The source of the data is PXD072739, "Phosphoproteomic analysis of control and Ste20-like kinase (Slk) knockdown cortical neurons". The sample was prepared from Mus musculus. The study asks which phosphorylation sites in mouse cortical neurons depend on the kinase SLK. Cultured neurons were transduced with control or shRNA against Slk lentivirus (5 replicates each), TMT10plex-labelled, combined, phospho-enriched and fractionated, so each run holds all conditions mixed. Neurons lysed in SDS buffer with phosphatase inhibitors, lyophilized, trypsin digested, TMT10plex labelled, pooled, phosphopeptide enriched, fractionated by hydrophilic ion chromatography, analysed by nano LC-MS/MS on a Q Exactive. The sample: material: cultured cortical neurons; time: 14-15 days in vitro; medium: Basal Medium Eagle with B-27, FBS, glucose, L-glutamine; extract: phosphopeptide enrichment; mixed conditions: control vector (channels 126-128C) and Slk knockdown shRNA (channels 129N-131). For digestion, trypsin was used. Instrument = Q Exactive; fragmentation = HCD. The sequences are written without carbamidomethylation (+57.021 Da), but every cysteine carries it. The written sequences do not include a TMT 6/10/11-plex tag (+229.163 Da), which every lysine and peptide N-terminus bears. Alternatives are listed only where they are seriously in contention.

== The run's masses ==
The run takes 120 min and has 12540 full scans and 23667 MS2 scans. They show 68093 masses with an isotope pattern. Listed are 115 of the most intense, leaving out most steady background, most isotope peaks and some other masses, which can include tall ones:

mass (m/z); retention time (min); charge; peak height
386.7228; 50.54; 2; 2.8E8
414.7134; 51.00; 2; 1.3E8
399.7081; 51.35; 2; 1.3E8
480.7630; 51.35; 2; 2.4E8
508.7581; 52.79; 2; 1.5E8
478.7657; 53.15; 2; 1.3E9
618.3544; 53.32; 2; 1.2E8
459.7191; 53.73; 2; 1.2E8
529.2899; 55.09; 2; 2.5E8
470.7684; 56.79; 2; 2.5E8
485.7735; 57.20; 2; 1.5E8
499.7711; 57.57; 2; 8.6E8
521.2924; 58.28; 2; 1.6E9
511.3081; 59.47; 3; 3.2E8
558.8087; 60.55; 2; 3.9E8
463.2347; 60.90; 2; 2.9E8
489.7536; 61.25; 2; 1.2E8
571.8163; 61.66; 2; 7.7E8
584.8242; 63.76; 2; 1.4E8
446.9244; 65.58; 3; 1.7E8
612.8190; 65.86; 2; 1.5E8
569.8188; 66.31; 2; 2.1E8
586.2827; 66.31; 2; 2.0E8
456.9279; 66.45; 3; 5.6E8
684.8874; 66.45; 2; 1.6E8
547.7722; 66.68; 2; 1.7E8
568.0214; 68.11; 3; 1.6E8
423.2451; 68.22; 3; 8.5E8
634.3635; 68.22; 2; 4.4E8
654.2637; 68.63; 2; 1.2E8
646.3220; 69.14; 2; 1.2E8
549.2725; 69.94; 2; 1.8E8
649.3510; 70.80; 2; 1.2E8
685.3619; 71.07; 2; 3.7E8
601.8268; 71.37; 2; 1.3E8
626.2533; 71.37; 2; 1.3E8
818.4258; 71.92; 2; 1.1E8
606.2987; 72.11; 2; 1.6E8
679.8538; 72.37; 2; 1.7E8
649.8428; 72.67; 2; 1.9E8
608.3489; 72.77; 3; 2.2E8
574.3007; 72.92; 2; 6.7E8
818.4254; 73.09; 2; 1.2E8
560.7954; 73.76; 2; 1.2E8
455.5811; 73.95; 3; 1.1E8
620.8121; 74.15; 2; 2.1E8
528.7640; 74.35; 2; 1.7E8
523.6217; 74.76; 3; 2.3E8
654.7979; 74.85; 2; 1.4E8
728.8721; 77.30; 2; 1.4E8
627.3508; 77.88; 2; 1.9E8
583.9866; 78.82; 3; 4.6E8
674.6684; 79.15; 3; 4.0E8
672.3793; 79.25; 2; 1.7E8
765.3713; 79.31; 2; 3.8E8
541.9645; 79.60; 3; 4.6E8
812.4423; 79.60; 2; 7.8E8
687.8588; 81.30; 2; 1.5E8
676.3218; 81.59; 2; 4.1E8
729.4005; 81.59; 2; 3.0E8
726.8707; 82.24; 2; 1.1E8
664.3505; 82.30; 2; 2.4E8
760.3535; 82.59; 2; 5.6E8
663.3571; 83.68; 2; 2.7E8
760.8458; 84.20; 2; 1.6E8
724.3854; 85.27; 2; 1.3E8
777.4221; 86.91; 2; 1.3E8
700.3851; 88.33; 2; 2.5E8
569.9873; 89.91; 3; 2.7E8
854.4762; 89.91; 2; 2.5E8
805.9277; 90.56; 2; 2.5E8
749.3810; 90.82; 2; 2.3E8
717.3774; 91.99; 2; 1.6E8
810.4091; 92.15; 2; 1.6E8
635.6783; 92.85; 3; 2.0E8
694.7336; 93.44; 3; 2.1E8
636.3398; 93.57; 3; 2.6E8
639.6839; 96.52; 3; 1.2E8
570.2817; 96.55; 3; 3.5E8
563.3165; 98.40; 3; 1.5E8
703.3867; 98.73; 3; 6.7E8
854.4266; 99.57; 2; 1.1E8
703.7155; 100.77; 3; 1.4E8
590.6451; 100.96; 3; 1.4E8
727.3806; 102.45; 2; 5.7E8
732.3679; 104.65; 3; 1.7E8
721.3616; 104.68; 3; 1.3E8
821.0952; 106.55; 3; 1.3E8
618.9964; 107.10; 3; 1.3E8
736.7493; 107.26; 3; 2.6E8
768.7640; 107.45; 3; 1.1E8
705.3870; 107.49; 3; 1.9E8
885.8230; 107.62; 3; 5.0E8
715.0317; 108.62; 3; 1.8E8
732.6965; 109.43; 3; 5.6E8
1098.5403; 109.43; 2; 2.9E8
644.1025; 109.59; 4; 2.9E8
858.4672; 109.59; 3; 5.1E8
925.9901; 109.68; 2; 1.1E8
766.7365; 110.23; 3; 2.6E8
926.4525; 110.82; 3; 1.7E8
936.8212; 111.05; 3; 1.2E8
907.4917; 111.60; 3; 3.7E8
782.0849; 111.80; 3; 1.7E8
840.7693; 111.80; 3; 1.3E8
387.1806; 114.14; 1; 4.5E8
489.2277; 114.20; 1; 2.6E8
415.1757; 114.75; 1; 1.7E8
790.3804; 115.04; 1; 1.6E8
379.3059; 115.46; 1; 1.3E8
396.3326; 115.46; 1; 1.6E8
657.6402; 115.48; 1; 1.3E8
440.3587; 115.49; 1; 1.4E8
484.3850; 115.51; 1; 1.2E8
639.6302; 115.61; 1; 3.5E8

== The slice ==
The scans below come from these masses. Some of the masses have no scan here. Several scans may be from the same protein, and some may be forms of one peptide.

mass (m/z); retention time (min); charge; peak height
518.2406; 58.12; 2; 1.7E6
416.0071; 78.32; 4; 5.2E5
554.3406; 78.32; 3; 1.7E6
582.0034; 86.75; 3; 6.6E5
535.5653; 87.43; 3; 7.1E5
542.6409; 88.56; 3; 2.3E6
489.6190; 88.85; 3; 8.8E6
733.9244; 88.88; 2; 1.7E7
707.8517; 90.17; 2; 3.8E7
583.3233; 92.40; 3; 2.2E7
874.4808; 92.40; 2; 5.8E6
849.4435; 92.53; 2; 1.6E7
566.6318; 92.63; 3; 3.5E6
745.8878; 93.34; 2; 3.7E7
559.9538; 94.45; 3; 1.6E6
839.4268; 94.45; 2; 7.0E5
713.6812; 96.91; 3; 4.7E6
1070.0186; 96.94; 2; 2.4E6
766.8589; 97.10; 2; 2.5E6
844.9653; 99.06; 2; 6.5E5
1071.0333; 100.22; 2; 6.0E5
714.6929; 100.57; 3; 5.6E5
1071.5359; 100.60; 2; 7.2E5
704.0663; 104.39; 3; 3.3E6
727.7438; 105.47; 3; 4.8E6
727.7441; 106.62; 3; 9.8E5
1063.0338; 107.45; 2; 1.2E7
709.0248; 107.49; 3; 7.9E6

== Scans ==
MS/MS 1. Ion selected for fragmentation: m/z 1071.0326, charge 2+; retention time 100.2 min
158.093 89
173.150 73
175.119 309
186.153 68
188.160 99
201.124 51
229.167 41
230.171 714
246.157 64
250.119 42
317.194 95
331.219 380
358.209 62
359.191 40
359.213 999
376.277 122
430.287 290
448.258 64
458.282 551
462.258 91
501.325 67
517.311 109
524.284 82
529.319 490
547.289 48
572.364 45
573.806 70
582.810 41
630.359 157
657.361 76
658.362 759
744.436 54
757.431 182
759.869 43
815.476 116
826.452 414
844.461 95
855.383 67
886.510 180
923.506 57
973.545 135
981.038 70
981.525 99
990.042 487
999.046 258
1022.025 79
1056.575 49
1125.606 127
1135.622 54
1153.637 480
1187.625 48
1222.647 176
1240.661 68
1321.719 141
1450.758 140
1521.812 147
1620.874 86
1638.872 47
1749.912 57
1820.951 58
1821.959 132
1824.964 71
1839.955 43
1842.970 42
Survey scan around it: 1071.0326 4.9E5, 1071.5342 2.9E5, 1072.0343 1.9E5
Fragment ions: 158.093 y1-NH3, 175.119 y1, 201.124 int IS, 230.171 intact tag, 246.157 y2, 317.194 y3, 331.219 a1, 359.213 b1, 430.287 a2, 458.282 b2, 501.325 a3, 517.311 y5, 529.319 b3, 658.362 b4, 744.436 y7, 757.431 b5, 815.476 y8, 826.452 b6-H3PO4, 886.510 y9, 923.506 b7-H3PO4, 973.545 y10, 1153.637 y12-CH4SO
Likeliest peptide: EVAEVS[Phospho]PM[Oxidation]SAANISIAAR, highly likely, 95%
From: Voltage-dependent N-type calcium channel subunit alpha-1B (Cacna1b, O55017)

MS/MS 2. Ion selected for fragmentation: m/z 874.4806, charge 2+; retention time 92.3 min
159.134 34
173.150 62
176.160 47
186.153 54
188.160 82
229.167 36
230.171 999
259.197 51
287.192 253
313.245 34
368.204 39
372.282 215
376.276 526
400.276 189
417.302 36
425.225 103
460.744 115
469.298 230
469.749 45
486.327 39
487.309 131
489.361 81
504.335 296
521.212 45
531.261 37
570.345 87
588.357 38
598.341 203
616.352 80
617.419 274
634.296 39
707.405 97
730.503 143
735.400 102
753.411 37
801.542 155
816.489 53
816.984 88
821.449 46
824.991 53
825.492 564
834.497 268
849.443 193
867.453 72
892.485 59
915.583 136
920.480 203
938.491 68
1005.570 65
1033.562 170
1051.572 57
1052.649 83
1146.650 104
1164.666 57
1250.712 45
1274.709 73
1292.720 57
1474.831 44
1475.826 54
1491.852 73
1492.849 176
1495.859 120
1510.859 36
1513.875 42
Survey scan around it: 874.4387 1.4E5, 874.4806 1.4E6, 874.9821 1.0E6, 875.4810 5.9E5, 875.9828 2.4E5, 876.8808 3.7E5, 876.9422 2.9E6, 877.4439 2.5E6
Fragment ions: 230.171 intact tag, 259.197 a1, 287.192 b1, 368.204 b5-H3PO4++, 372.282 a2, 376.276 y1, 400.276 b2, 425.225 b6-H3PO4++, 460.744 b7-H3PO4++, 469.298 b3-H3PO4, 486.327 y2-H2O, 487.309 y2-NH3, 504.335 y2, 598.341 b4-H3PO4, 617.419 y3, 730.503 y4, 735.400 b5-H3PO4, 801.542 y5, 825.492 parent-H3PO4++, 849.443 b6-H3PO4, 915.583 y6, 920.480 b7-H3PO4, 1033.562 b8-H3PO4, 1052.649 y7, 1146.650 b9-H3PO4, 1164.666 y8-NH3, 1250.712 y9-H3PO4, 1274.709 b10-H3PO4
Likeliest peptide: GLS[Phospho]EHNALLQK, almost certain, 99%
From: Voltage-dependent N-type calcium channel subunit alpha-1B (Cacna1b, O55017)

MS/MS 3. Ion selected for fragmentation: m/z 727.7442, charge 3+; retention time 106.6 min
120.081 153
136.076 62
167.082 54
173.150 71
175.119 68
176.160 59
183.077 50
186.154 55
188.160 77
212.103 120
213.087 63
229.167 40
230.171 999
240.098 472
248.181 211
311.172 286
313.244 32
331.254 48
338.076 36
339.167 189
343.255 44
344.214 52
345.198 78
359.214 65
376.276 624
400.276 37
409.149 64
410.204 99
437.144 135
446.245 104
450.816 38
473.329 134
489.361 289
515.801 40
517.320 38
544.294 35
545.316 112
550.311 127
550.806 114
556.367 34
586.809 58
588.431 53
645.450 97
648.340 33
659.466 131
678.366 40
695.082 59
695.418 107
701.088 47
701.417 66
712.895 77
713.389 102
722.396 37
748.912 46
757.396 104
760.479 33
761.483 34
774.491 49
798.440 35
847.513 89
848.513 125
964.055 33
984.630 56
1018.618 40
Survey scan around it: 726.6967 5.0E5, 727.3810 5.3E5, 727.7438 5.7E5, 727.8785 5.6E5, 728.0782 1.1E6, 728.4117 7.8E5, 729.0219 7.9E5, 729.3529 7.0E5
Fragment ions: 230.171 intact tag, 344.214 b1, 376.276 y1, 489.361 y2, 515.801 b5++, 544.294 b3, 550.311 b6-H3PO4++, 588.431 y3, 659.466 y4, 695.082 parent-H3PO4+++, 695.418 parent-H3PO4+++ isotope, 712.895 b9-H3PO4++, 774.491 y5, 984.630 y7
Likeliest peptide: NAEEKS[Phospho]PLDAVLK, almost certain, 99%
From: a variant or close relative of Voltage-dependent N-type calcium channel subunit alpha-1B (Cacna1b, O55017)

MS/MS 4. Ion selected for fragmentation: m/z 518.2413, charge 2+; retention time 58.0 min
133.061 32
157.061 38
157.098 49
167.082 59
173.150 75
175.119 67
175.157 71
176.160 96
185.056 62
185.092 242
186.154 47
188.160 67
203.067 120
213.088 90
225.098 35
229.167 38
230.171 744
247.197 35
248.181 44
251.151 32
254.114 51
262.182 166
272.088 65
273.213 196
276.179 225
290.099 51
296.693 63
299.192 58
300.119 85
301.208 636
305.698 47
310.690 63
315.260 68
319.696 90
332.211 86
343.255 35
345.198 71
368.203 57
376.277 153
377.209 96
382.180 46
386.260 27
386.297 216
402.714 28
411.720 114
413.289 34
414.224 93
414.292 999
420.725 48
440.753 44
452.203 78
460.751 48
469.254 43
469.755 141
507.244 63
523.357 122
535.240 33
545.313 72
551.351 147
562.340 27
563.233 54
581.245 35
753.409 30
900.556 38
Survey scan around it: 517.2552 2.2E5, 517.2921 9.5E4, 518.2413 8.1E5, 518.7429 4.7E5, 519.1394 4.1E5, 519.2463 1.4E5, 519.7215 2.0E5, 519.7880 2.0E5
Fragment ions: 185.056 int SD-H2O, 185.092 y2-H3PO4, 203.067 int SD, 225.098 int HS, 230.171 intact tag, 251.151 int LH, 273.213 a1, 300.119 y3-H3PO4, 301.208 b1, 310.690 b4-H2O++, 319.696 b4++, 368.203 b5-H2O++, 377.209 b5++, 386.297 a2, 411.720 b6-H3PO4++, 414.292 b2, 469.254 parent-H3PO4++, 523.357 a3, 551.351 b3, 753.409 b5
Likeliest peptide: ALHSDS[Phospho]P, almost certain, 99%
From: Zinc finger protein 513 (Znf513, Q6PD29)

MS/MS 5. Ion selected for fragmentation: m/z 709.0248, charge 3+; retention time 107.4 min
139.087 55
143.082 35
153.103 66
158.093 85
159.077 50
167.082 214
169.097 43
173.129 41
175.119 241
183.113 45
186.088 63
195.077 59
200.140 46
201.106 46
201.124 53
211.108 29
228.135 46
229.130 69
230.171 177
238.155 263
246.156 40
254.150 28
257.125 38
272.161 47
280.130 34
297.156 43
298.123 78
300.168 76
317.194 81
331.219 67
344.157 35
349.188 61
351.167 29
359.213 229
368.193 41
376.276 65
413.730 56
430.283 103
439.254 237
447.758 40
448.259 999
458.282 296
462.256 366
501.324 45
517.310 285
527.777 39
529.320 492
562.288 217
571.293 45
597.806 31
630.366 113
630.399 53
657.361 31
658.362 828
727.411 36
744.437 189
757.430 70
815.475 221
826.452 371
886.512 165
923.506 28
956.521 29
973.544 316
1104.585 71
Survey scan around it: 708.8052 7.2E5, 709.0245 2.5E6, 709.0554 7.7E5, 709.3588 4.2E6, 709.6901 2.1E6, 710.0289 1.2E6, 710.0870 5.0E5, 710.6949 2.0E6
Relative to scan 1, this peptide measures about 16.00 Da lighter. Shared peaks include that scan's y1, y2, y3, y5, y7, y8, y9 and y10.
Fragment ions: 143.082 int AA, 158.093 y1-NH3, 159.077 int SA, 173.129 int IS-CO, 175.119 y1, 183.113 int IS-H2O, 186.088 int AN, 200.140 int NI-CO, 201.124 int IS, 228.135 int NI, 229.130 y2-NH3, 230.171 intact tag, 246.156 y2, 254.150 int SIA-H2O, 257.125 int AAN, 272.161 int SIA, 300.168 y3-NH3, 317.194 y3, 331.219 a1, 344.157 int SAAN, 359.213 b1, 430.283 y4, 458.282 b2, 501.324 a3, 517.310 y5, 529.320 b3, 630.366 a4, 630.399 y6, 658.362 b4, 727.411 y7-NH3, 744.437 y7, 757.430 b5, 815.475 y8, 826.452 b6-H3PO4, 886.512 y9, 923.506 b7-H3PO4, 956.521 y10-NH3, 973.544 y10, 1104.585 y11
Likeliest peptide: EVAEVS[Phospho]PMSAANISIAAR, almost certain, 99%
From: Voltage-dependent N-type calcium channel subunit alpha-1B (Cacna1b, O55017)

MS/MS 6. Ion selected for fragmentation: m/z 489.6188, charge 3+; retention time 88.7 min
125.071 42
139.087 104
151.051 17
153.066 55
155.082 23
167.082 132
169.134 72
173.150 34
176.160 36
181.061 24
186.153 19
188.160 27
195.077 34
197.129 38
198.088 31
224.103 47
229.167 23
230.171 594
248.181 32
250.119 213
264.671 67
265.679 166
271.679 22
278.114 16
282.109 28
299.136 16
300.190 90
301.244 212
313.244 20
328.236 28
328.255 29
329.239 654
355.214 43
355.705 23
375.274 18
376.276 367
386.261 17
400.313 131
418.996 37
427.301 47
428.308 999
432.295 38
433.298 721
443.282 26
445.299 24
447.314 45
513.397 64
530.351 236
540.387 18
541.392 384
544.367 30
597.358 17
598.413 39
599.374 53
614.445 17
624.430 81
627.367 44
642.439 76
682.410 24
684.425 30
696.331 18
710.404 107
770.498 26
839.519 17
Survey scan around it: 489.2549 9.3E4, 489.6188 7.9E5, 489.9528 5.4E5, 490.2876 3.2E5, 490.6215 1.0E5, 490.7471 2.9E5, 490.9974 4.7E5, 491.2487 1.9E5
Fragment ions: 155.082 int PG, 230.171 intact tag, 265.679 y3++, 300.190 y4-H3PO4++, 301.244 a1, 329.239 b1, 376.276 y1, 400.313 a2, 428.308 b2, 433.298 y2, 513.397 a3, 530.351 y3, 541.392 b3, 599.374 y4-H3PO4, 614.445 a4, 624.430 b4-H2O, 642.439 b4, 770.498 b5, 839.519 b6-H3PO4
Likeliest peptide: VVITQS[Phospho]PGK, almost certain, 99%
From: Transmembrane protein 185A (Tmem185a, A2AF53) (or a close relative)

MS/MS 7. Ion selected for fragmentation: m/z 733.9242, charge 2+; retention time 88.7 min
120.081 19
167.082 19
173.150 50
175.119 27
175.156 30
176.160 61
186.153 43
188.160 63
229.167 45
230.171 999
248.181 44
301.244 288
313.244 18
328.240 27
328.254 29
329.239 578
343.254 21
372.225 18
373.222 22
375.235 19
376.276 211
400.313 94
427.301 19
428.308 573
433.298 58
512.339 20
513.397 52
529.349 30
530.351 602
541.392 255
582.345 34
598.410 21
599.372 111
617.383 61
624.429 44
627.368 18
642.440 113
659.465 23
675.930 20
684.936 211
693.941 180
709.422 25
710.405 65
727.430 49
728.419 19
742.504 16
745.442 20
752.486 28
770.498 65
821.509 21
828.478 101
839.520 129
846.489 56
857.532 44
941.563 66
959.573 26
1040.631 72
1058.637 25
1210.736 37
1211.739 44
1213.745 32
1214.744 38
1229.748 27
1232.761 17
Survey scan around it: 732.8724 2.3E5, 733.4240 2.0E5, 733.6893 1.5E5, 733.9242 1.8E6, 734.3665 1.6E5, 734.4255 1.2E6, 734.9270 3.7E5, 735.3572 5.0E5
Same neutral mass as scan 6, in a different charge state and at about the same time. Recurring here: scan 6's b1, b2, b3, b4, b5, y1, y2 and y3.
Fragment ions: 230.171 intact tag, 301.244 a1, 329.239 b1, 376.276 y1, 400.313 a2, 428.308 b2, 433.298 y2, 512.339 y3-H2O, 513.397 a3, 530.351 y3, 541.392 b3, 599.372 y4-H3PO4, 624.429 b4-H2O, 642.440 b4, 684.936 parent-H3PO4++, 727.430 y5-H3PO4, 742.504 a5, 752.486 b5-H2O, 770.498 b5, 828.478 y6-H3PO4, 839.520 b6-H3PO4, 941.563 y7-H3PO4, 1040.631 y8-H3PO4
Likeliest peptide: VVITQS[Phospho]PGK, highly likely, 90% / VVIT[Phospho]QSPGK, less likely, 10%
The site of the modification is ambiguous.
From: Transmembrane protein 185A (Tmem185a, A2AF53) (or a close relative)

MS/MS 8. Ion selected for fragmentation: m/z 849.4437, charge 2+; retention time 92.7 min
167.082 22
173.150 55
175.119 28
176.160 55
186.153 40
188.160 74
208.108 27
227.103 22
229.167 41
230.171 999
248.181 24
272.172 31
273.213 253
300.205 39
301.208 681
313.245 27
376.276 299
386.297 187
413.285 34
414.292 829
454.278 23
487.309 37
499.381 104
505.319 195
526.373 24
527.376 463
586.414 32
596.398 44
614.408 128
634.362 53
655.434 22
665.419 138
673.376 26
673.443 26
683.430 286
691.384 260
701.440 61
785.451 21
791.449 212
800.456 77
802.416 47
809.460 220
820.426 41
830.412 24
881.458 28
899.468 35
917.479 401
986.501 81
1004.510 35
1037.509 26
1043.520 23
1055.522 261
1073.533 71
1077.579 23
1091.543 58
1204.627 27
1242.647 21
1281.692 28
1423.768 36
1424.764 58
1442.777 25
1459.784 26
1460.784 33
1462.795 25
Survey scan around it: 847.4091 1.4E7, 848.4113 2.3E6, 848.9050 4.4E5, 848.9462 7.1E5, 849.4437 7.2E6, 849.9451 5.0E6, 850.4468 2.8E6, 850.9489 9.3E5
Fragment ions: 227.103 int PE, 230.171 intact tag, 273.213 a1, 301.208 b1, 376.276 y1, 386.297 a2, 414.292 b2, 487.309 y2-H2O, 499.381 a3, 505.319 y2, 527.376 b3, 586.414 a4, 596.398 b4-H2O, 614.408 b4, 634.362 y3, 673.376 y4-H2O, 683.430 b5-H3PO4, 691.384 y4, 800.456 parent-H3PO4++, 802.416 y5-H2O, 820.426 y5, 899.468 y6-H2O, 917.479 y6, 986.501 y7-H3PO4, 1073.533 y8-H3PO4
Likeliest peptide: ALLSS[Phospho]PEGEEK, highly likely, 95%
From: E3 ubiquitin-protein ligase MYCBP2 (Mycbp2, Q7TPH6)

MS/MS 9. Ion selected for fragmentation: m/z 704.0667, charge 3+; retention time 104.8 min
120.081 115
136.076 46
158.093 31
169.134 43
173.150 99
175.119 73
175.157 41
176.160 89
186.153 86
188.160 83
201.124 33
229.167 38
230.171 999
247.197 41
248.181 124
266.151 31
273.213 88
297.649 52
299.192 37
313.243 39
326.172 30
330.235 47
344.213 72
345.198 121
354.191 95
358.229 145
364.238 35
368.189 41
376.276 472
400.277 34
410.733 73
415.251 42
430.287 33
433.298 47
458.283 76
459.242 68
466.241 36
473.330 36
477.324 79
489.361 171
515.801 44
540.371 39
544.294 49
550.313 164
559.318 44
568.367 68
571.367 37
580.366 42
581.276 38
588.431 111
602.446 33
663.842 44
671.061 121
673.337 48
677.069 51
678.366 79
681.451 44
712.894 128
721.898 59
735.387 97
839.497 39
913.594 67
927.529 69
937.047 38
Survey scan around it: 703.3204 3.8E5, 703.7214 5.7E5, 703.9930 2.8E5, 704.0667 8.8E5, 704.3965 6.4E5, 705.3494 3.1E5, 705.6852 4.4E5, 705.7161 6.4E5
Fragment ions: 230.171 intact tag, 326.172 int PLD, 344.213 b1, 376.276 y1, 415.251 b2, 489.361 y2, 515.801 b5++, 544.294 b3, 550.313 b6-H3PO4++, 588.431 y3, 673.337 b4, 712.894 b9-H3PO4++, 913.594 y6
Likeliest peptide: NAEEKS[Phospho]PLDVLK, almost certain, 99%
From: Voltage-dependent N-type calcium channel subunit alpha-1B (Cacna1b, O55017)

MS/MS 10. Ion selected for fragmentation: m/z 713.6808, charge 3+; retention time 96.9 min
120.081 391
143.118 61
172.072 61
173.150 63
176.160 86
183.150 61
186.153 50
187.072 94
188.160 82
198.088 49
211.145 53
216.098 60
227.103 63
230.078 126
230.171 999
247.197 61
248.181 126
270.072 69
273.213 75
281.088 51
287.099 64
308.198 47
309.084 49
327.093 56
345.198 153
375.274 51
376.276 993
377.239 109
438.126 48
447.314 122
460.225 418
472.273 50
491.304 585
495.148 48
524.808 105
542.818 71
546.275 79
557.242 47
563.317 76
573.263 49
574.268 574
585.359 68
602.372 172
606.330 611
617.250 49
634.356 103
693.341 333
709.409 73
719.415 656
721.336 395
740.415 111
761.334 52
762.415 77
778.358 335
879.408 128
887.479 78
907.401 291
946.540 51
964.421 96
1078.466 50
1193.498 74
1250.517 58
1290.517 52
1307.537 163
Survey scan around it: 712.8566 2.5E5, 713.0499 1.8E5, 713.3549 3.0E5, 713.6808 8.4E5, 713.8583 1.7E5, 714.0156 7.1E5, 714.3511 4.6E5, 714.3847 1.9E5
Fragment ions: 120.081 immonium F, 172.072 int GN, 187.072 int GE, 230.078 int DN, 230.171 intact tag, 287.099 int GND, 345.198 b1, 376.276 y1, 460.225 b2, 491.304 y2, 546.275 a3, 557.242 b3-NH3, 574.268 b3, 606.330 y3, 693.341 a4, 719.415 y4, 721.336 b4, 761.334 b5-NH3, 778.358 b5, 879.408 a6, 907.401 b6, 946.540 y7, 964.421 b7, 1078.466 b8, 1193.498 b9, 1250.517 b10, 1290.517 b11-NH3, 1307.537 b11
Likeliest peptide: DDNFGEGNDGGILDDK, almost certain, 99%
From: Double-strand-break repair protein rad21 homolog (Rad21, Q61550)

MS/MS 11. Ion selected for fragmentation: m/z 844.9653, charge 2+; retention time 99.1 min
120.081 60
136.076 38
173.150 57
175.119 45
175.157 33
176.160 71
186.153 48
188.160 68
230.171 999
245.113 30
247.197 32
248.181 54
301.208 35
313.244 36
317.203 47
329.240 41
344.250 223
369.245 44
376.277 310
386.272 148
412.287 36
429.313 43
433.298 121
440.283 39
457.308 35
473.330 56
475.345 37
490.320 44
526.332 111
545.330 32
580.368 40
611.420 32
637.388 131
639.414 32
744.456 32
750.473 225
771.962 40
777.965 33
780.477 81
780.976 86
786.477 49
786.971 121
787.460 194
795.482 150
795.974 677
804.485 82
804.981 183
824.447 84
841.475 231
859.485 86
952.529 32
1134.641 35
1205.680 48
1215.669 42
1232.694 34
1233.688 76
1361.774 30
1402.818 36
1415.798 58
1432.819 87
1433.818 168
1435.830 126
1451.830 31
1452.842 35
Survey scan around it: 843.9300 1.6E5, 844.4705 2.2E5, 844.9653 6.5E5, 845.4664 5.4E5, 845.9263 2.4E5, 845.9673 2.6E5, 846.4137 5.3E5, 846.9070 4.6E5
Fragment ions: 120.081 immonium F, 230.171 intact tag, 376.277 y1, 386.272 b1, 429.313 a2, 433.298 y2, 440.283 b2-NH3, 457.308 b2, 526.332 b3-H3PO4, 580.368 y3, 637.388 y4, 639.414 b4-H3PO4, 750.473 y5, 795.974 parent-H3PO4++, 841.475 b6-H3PO4, 952.529 y7, 1134.641 y9-H3PO4, 1205.680 y10-H3PO4, 1215.669 b10-H3PO4
Likeliest peptide: RAS[Phospho]LSDIGFGK, highly likely, 90% / RASLS[Phospho]DIGFGK, less likely, 5%
The site of the modification is ambiguous.
From: Cyclin-dependent kinase 18 (Cdk18, Q04899)

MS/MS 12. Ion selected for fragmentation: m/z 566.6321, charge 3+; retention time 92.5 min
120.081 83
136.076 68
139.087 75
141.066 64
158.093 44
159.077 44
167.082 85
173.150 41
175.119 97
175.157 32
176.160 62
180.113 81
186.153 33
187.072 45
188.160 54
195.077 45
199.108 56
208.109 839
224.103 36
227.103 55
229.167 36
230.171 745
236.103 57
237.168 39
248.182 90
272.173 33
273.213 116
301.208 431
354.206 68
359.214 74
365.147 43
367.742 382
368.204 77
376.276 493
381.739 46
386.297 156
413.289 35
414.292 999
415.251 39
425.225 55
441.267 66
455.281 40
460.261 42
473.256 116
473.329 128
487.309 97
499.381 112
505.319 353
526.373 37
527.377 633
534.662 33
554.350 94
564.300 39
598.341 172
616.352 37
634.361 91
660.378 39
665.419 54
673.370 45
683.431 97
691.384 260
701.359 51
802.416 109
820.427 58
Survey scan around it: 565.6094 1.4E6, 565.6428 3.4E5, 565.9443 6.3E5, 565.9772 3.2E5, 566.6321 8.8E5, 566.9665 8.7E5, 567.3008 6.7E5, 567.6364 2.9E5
The same neutral mass as scan 8, in a different charge state and at about the same time. Recurring here: that scan's b1, b2, b3, y1, y2, y3, y4 and y5.
Fragment ions: 159.077 int EG-CO, 187.072 int EG, 199.108 int PE-CO, 227.103 int PE, 230.171 intact tag, 273.213 a1, 301.208 b1, 376.276 y1, 386.297 a2, 414.292 b2, 487.309 y2-H2O, 499.381 a3, 505.319 y2, 527.377 b3, 616.352 y3-H2O, 634.361 y3, 673.370 y4-H2O, 683.431 b5-H3PO4, 691.384 y4, 802.416 y5-H2O, 820.427 y5
Likeliest peptide: ALLSS[Phospho]PEGEEK, more likely than not, 80% / ALLS[Phospho]SPEGEEK, less likely, 15%
The site of the modification is ambiguous.
From: E3 ubiquitin-protein ligase MYCBP2 (Mycbp2, Q7TPH6)

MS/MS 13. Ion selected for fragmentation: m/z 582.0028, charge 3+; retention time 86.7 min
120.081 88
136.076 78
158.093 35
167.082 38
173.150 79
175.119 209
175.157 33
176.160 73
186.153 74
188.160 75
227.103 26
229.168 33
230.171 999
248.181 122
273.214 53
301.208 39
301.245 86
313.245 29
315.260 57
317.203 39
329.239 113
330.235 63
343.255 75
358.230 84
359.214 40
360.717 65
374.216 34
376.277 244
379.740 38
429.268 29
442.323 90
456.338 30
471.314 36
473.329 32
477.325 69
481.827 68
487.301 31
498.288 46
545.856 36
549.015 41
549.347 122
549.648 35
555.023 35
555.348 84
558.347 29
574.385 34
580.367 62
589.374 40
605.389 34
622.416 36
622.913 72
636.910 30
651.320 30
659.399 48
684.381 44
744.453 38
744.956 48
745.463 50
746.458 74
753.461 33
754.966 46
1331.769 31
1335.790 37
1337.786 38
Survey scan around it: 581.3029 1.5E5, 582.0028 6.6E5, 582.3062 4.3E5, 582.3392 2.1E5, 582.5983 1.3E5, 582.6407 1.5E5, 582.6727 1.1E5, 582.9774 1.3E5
Fragment ions: 136.076 immonium Y, 158.093 y1-NH3, 175.119 y1, 230.171 intact tag, 301.245 a1, 329.239 b1, 374.216 y3, 442.323 b2, 481.827 b4++, 487.301 y4, 545.856 b5++, 549.347 parent-H3PO4+++, 580.367 b6-H3PO4++, 605.389 b3, 636.910 b7-H3PO4++, 659.399 y9-H3PO4++, 684.381 y6-H3PO4
Likeliest peptide: VLYKQS[Phospho]IAQR, almost certain, 99%
From: Voltage-dependent N-type calcium channel subunit alpha-1B (Cacna1b, O55017)

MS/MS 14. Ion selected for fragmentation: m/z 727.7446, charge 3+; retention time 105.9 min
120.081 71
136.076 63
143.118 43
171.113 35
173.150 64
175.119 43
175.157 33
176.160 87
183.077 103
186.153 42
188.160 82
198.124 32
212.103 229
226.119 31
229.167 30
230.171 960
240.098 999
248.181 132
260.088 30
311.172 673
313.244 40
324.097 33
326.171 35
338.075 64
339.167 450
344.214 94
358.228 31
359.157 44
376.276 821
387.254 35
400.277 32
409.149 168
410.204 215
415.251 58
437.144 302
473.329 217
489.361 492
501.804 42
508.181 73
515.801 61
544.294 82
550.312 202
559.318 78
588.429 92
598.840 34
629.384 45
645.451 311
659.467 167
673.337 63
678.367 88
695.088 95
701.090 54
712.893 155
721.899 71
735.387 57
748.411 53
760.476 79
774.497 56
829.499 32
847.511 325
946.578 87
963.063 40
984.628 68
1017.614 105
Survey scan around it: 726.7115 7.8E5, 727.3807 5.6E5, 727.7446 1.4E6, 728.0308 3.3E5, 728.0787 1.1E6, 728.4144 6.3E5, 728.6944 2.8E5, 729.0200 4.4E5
The same precursor as scan 3. The peaks in common include that scan's b3, b5++, y1, y2, y3, y4, y5 and y7.
Fragment ions: 230.171 intact tag, 326.171 int PLD, 344.214 b1, 376.276 y1, 387.254 a2, 415.251 b2, 489.361 y2, 515.801 b5++, 544.294 b3, 550.312 b6-H3PO4++, 588.429 y3, 598.840 b7-H3PO4++, 659.467 y4, 673.337 b4, 695.088 parent-H3PO4+++, 712.893 b9-H3PO4++, 748.411 b10-H3PO4++, 774.497 y5, 984.628 y7
Likeliest peptide: NAEEKS[Phospho]PLDAVLK, almost certain, 99%
From: a variant or close relative of Voltage-dependent N-type calcium channel subunit alpha-1B (Cacna1b, O55017)

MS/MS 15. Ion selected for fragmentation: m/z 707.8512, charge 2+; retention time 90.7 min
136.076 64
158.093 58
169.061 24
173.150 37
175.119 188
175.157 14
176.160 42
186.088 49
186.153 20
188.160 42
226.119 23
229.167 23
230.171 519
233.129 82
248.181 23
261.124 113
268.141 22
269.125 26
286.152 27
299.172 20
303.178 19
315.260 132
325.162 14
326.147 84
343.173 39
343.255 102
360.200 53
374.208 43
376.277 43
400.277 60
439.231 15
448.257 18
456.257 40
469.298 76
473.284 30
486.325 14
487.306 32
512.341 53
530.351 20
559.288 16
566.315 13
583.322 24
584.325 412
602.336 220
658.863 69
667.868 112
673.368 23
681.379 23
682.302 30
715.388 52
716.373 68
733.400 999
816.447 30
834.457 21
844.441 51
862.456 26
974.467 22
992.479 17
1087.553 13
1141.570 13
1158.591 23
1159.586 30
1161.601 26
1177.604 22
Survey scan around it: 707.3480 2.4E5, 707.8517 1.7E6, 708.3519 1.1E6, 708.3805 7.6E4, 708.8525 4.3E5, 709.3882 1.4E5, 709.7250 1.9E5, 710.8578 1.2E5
Fragment ions: 136.076 immonium Y, 158.093 y1-NH3, 175.119 y1, 186.088 int GQ, 230.171 intact tag, 233.129 int PY-CO, 261.124 int PY, 286.152 y2-NH3, 299.172 int LGQ, 303.178 y2, 315.260 a1, 343.173 y3-NH3, 343.255 b1, 360.200 y3, 374.208 int PYL, 400.277 b2, 456.257 y4-NH3, 469.298 b3-H3PO4, 473.284 y4, 559.288 int PYLGQ, 584.325 b4-H3PO4, 658.863 parent-H3PO4++, 681.379 b5-H3PO4, 682.302 b4, 716.373 y6-NH3, 733.400 y6, 844.441 b6-H3PO4, 974.467 y9-H3PO4
Likeliest peptide: IGS[Phospho]DPYLGQR, almost certain, 99%
From: Voltage-dependent N-type calcium channel subunit alpha-1B (Cacna1b, O55017)

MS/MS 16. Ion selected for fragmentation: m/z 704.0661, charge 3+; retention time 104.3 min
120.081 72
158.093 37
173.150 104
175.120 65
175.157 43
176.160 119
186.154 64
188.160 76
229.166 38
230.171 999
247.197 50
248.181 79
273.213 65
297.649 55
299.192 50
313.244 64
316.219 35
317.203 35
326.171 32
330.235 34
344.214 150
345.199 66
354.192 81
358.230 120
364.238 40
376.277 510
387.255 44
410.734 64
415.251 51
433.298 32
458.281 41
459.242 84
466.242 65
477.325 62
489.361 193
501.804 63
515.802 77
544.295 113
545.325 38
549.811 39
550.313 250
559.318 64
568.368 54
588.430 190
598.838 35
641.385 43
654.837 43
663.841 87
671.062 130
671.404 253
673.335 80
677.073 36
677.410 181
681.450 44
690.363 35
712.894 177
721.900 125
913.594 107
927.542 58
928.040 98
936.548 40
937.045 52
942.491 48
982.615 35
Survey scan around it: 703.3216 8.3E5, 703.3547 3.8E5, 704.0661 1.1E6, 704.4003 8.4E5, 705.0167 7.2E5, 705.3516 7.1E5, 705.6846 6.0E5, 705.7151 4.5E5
Same precursor as scan 9 and at about the same time. Recurring here: that scan's b2, b3, b4, b5++, y1, y2, y3 and y6.
Fragment ions: 230.171 intact tag, 316.219 a1, 326.171 int PLD, 344.214 b1, 376.277 y1, 387.255 a2, 415.251 b2, 489.361 y2, 515.802 b5++, 544.295 b3, 550.313 b6-H3PO4++, 588.430 y3, 598.838 b7-H3PO4++, 671.404 parent-H3PO4+++, 673.335 b4, 712.894 b9-H3PO4++, 913.594 y6, 982.615 y7-H3PO4
Likeliest peptide: NAEEKS[Phospho]PLDVLK, almost certain, 99%
From: Voltage-dependent N-type calcium channel subunit alpha-1B (Cacna1b, O55017)

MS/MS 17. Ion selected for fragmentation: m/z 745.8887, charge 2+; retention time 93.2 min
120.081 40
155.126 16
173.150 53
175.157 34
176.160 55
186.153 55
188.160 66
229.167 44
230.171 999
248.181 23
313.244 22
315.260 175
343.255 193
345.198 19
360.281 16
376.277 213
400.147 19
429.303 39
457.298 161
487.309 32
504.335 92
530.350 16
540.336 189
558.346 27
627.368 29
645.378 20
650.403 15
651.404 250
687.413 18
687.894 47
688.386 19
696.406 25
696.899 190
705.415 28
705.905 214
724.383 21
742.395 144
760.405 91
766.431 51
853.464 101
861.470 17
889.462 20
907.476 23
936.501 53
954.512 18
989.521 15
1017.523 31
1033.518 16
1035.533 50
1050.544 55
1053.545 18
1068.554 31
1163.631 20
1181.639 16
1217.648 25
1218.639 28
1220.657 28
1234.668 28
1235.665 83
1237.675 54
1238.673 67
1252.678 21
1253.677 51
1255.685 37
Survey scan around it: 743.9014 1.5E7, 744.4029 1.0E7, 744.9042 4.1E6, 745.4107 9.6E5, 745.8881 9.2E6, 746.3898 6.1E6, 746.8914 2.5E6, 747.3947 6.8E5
Fragment ions: 120.081 immonium F, 230.171 intact tag, 315.260 a1, 343.255 b1, 376.277 y1, 429.303 a2, 457.298 b2, 487.309 y2-NH3, 504.335 y2, 540.336 b3-H3PO4, 627.368 b4-H3PO4, 651.404 y3, 696.899 parent-H3PO4++, 742.395 b5-H3PO4, 766.431 y4, 853.464 y5, 889.462 b6-H3PO4, 936.501 y6-H3PO4, 1017.523 b7-H3PO4, 1050.544 y7-H3PO4
Likeliest peptide: LNT[Phospho]SDFQK, more likely than not, 75% / LNTS[Phospho]DFQK, less likely, 25%
The site of the modification is ambiguous.
From: Proline-rich AKT1 substrate 1 (Akt1s1, Q9D1F4)

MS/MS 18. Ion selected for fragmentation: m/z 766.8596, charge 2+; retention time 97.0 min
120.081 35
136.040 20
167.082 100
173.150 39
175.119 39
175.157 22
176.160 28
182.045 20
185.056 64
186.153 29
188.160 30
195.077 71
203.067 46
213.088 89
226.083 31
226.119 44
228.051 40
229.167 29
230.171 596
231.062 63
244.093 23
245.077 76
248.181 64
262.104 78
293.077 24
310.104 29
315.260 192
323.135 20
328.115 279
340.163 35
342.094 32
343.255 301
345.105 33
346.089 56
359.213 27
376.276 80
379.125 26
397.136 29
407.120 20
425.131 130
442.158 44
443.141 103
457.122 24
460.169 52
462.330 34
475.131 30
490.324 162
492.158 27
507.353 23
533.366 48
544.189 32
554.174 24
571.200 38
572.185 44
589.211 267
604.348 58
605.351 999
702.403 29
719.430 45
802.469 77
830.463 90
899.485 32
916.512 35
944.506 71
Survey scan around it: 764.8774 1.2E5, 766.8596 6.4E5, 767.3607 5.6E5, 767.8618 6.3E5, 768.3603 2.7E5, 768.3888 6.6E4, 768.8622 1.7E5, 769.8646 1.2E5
Fragment ions: 120.081 immonium F, 203.067 int DD-CO, 213.088 int DP, 226.119 int PQ, 230.171 intact tag, 231.062 int DD, 244.093 y2-H2O, 245.077 y2-NH3, 262.104 y2, 315.260 a1, 328.115 int PDD, 340.163 int PQN, 343.255 b1, 345.105 int DDN, 442.158 int NPDD, 462.330 a2, 475.131 y4-NH3, 490.324 b2, 492.158 y4, 571.200 y5-H2O, 572.185 y5-NH3, 589.211 y5, 605.351 b3, 702.403 b4, 802.469 a5, 830.463 b5, 916.512 a6, 944.506 b6
Likeliest peptide: IFDPQNPDDNE, almost certain, 99%
From: Crk-like protein (Crkl, P47941)

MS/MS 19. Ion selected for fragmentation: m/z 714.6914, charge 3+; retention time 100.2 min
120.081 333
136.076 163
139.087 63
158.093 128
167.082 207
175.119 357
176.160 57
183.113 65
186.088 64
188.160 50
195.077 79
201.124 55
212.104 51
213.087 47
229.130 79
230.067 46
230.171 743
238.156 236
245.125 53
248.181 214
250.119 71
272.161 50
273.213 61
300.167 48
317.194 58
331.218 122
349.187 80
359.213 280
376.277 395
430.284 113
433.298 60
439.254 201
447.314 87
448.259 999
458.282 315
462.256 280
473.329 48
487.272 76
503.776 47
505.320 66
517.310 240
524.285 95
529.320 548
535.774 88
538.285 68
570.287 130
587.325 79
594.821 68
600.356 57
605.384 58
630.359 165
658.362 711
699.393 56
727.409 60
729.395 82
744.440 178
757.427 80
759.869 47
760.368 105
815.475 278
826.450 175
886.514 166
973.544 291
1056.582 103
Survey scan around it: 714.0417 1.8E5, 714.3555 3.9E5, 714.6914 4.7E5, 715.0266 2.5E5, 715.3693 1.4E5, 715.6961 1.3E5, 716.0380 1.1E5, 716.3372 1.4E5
Fragment ions: 158.093 y1-NH3, 175.119 y1, 183.113 int IS-H2O, 186.088 int AN, 201.124 int IS, 229.130 y2-NH3, 230.171 intact tag, 272.161 int SIA, 300.167 y3-NH3, 317.194 y3, 331.218 a1, 359.213 b1, 458.282 b2, 487.272 y10++, 517.310 y5, 529.320 b3, 658.362 b4, 727.409 y7-NH3, 744.440 y7, 757.427 b5, 815.475 y8, 826.450 b6-H3PO4, 886.514 y9, 973.544 y10, 1056.582 y11-CH4SO
Likeliest peptide: EVAEVS[Phospho]PM[Oxidation]SAANISIAAR isolated at M+1, almost certain, 99%
From: Voltage-dependent N-type calcium channel subunit alpha-1B (Cacna1b, O55017)

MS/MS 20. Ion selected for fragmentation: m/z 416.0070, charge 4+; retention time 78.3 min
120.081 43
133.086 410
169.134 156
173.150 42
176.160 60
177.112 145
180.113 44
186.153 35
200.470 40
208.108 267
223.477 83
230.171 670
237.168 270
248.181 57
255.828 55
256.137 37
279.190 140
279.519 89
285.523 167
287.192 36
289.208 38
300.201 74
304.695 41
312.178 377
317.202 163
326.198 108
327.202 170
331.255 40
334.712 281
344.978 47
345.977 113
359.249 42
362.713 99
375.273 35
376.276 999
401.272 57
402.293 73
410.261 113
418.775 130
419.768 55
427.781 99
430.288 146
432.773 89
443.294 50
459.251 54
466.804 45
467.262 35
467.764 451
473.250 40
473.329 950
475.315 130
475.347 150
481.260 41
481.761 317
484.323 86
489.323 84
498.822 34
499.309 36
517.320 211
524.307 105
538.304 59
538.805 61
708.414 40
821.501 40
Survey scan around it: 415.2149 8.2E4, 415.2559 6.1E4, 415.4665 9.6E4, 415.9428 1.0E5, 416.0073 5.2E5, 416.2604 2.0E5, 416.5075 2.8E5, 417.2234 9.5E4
Fragment ions: 200.470 b3+++, 230.171 intact tag, 237.168 y2++, 256.137 b4+++, 287.192 b1, 300.201 b3++, 334.712 b4-H3PO4++, 359.249 y1-NH3, 376.276 y1, 432.773 b6-H3PO4++, 443.294 b2, 473.250 b6-NH3++, 473.329 y2, 481.761 b6++, 538.304 b7++, 538.805 b7++ isotope
Likeliest peptide: GRRS[Phospho]PVLLPK, almost certain, 99%
From: Protein bicaudal D homolog 2 (Bicd2, Q921C5)

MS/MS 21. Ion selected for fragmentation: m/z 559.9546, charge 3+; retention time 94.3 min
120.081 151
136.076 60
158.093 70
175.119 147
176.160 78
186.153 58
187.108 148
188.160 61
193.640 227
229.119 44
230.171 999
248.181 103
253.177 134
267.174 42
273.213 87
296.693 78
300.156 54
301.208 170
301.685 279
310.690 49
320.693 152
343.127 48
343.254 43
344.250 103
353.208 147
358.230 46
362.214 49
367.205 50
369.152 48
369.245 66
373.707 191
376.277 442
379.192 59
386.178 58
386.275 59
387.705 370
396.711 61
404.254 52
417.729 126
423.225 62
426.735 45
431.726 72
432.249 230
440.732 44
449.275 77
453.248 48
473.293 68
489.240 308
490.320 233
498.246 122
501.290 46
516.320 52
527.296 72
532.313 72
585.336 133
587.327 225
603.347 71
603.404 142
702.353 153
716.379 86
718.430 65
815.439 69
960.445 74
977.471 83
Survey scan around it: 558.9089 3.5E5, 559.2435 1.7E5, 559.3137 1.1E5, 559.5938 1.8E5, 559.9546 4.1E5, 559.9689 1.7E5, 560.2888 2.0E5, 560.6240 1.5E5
Fragment ions: 120.081 immonium F, 193.640 b1++, 230.171 intact tag, 267.174 b2++, 301.685 b3-H3PO4++, 367.205 b4-H3PO4++, 376.277 y1, 386.275 b1, 431.726 b5-H3PO4++, 473.293 y2-NH3, 489.240 b6-H3PO4++, 490.320 y2, 527.296 parent-H3PO4+++, 603.404 y3, 718.430 y4, 977.471 b6-H3PO4
Likeliest peptide: RFS[Phospho]MEDLNK, almost certain, 99%
From: Cyclin-dependent kinase 18 (Cdk18, Q04899)

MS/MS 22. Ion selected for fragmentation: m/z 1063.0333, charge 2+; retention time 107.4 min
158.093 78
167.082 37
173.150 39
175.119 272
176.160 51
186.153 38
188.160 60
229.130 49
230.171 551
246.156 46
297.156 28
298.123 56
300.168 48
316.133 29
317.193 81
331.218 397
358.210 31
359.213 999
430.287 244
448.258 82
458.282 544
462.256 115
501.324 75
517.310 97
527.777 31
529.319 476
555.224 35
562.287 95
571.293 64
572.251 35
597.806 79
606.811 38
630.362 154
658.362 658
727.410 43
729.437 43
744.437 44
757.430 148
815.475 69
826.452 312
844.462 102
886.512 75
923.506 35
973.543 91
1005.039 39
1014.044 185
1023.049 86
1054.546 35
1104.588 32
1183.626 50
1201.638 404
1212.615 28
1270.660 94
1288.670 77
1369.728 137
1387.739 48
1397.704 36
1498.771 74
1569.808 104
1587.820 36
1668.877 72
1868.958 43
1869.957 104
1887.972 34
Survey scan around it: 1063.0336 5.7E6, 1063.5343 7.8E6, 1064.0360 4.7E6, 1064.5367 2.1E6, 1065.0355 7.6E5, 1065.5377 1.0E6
The same neutral mass as scan 5, in a different charge state and at about the same time. Recurring here: scan 5's y2, y3, y5, y7, y8, y9, y10 and y11.
Fragment ions: 158.093 y1-NH3, 175.119 y1, 229.130 y2-NH3, 230.171 intact tag, 246.156 y2, 298.123 int PMS-H2O, 300.168 y3-NH3, 316.133 int PMS, 317.193 y3, 331.218 a1, 359.213 b1, 430.287 a2, 458.282 b2, 501.324 a3, 517.310 y5, 529.319 b3, 572.251 int PMSAAN, 658.362 b4, 727.410 y7-NH3, 729.437 a5, 744.437 y7, 757.430 b5, 815.475 y8, 826.452 b6-H3PO4, 886.512 y9, 923.506 b7-H3PO4, 973.543 y10, 1014.044 parent-H3PO4++, 1054.546 b8-H3PO4, 1104.588 y11, 1183.626 y12-H2O, 1201.638 y12, 1212.615 b10-H3PO4, 1270.660 y13-H3PO4, 1369.728 y14-H3PO4, 1397.704 b12-H3PO4, 1498.771 y15-H3PO4, 1569.808 y16-H3PO4, 1668.877 y17-H3PO4
Likeliest peptide: EVAEVS[Phospho]PMSAANISIAAR, almost certain, 99%
From: Voltage-dependent N-type calcium channel subunit alpha-1B (Cacna1b, O55017)

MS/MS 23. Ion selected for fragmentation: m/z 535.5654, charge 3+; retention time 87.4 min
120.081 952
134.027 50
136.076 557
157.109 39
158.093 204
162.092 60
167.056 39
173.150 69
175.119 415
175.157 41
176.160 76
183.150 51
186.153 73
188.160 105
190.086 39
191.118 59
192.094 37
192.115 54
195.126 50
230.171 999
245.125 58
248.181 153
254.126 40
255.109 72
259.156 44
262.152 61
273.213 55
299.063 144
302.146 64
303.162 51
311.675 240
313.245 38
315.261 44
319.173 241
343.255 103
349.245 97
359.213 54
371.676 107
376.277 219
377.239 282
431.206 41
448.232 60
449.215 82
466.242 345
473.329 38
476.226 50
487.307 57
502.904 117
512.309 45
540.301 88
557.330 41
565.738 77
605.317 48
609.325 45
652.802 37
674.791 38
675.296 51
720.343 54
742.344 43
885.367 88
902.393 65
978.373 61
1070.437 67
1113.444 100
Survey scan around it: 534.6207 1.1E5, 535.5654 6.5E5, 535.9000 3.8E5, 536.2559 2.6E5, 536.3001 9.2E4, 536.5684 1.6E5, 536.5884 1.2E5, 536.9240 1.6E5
Fragment ions: 120.081 immonium F, 136.076 immonium Y, 157.109 y1-H2O, 158.093 y1-NH3, 175.119 y1, 230.171 intact tag, 245.125 y2-NH3, 262.152 y2, 302.146 y3-NH3, 303.162 y5-NH3++, 311.675 y5++, 319.173 y3, 349.245 a1, 377.239 b1, 448.232 y4-H2O, 449.215 y4-NH3, 466.242 y4, 476.226 int DRFG, 512.309 a2, 540.301 b2, 605.317 y5-NH3, 609.325 b3-H3PO4, 720.343 y6-NH3
Likeliest peptide: FYS[Phospho]CDRFGSR isolated at M+1, highly likely, 90%
From: Voltage-dependent N-type calcium channel subunit alpha-1B (Cacna1b, O55017)

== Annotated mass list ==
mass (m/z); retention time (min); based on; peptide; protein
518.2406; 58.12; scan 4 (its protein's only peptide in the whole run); ALHSDS[Phospho]P; Znf513 (rests on one peptide)
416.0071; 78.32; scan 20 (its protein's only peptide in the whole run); GRRS[Phospho]PVLLPK; Bicd2 (rests on one peptide)
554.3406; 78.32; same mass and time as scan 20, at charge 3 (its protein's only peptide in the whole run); GRRS[Phospho]PVLLPK; Bicd2 (rests on one peptide)
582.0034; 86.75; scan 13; VLYKQS[Phospho]IAQR; Cacna1b
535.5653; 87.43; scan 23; FYS[Phospho]CDRFGSR isolated at M+1; Cacna1b
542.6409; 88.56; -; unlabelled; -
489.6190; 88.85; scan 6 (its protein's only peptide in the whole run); VVITQS[Phospho]PGK; Tmem185a (or a close relative) (rests on one peptide)
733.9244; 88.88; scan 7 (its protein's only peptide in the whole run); VVITQS[Phospho]PGK (site uncertain); Tmem185a (or a close relative) (rests on one peptide)
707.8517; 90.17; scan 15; IGS[Phospho]DPYLGQR; Cacna1b
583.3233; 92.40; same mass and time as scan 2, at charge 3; GLS[Phospho]EHNALLQK; Cacna1b
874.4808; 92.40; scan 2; GLS[Phospho]EHNALLQK; Cacna1b
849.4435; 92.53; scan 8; ALLSS[Phospho]PEGEEK; Mycbp2
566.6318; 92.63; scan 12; ALLSS[Phospho]PEGEEK (site uncertain); Mycbp2
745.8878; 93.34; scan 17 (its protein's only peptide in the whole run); LNT[Phospho]SDFQK (site uncertain); Akt1s1 (rests on one peptide)
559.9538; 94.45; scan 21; RFS[Phospho]MEDLNK; Cdk18
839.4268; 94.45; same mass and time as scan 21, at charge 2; RFS[Phospho]MEDLNK; Cdk18
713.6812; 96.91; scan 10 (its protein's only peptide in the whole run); DDNFGEGNDGGILDDK; Rad21 (rests on one peptide)
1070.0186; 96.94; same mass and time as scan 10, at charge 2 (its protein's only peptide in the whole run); DDNFGEGNDGGILDDK; Rad21 (rests on one peptide)
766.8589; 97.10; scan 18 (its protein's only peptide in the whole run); IFDPQNPDDNE; Crkl (rests on one peptide)
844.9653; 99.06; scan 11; RAS[Phospho]LSDIGFGK (site uncertain); Cdk18
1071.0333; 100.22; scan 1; EVAEVS[Phospho]PM[Oxidation]SAANISIAAR; Cacna1b
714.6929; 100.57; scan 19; EVAEVS[Phospho]PM[Oxidation]SAANISIAAR isolated at M+1; Cacna1b
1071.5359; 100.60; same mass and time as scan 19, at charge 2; EVAEVS[Phospho]PM[Oxidation]SAANISIAAR isolated at M+1; Cacna1b
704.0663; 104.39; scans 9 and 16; NAEEKS[Phospho]PLDVLK; Cacna1b
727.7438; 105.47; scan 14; NAEEKS[Phospho]PLDAVLK; a variant or close relative of Cacna1b
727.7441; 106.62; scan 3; NAEEKS[Phospho]PLDAVLK; a variant or close relative of Cacna1b
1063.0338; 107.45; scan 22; EVAEVS[Phospho]PMSAANISIAAR; Cacna1b
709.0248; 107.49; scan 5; EVAEVS[Phospho]PMSAANISIAAR; Cacna1b

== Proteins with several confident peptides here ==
- Scans 1, 2, 3, 5, 9, 13, 14, 15, 16, 19, 22 and 23: 7 peptides of Voltage-dependent N-type calcium channel subunit alpha-1B (Cacna1b, O55017) or of its close relatives.
- Scans 11 and 21: 2 peptides of Cyclin-dependent kinase 18 (Cdk18, Q04899). These scans cover residues 64-72 and 107-117 of its 451 residues.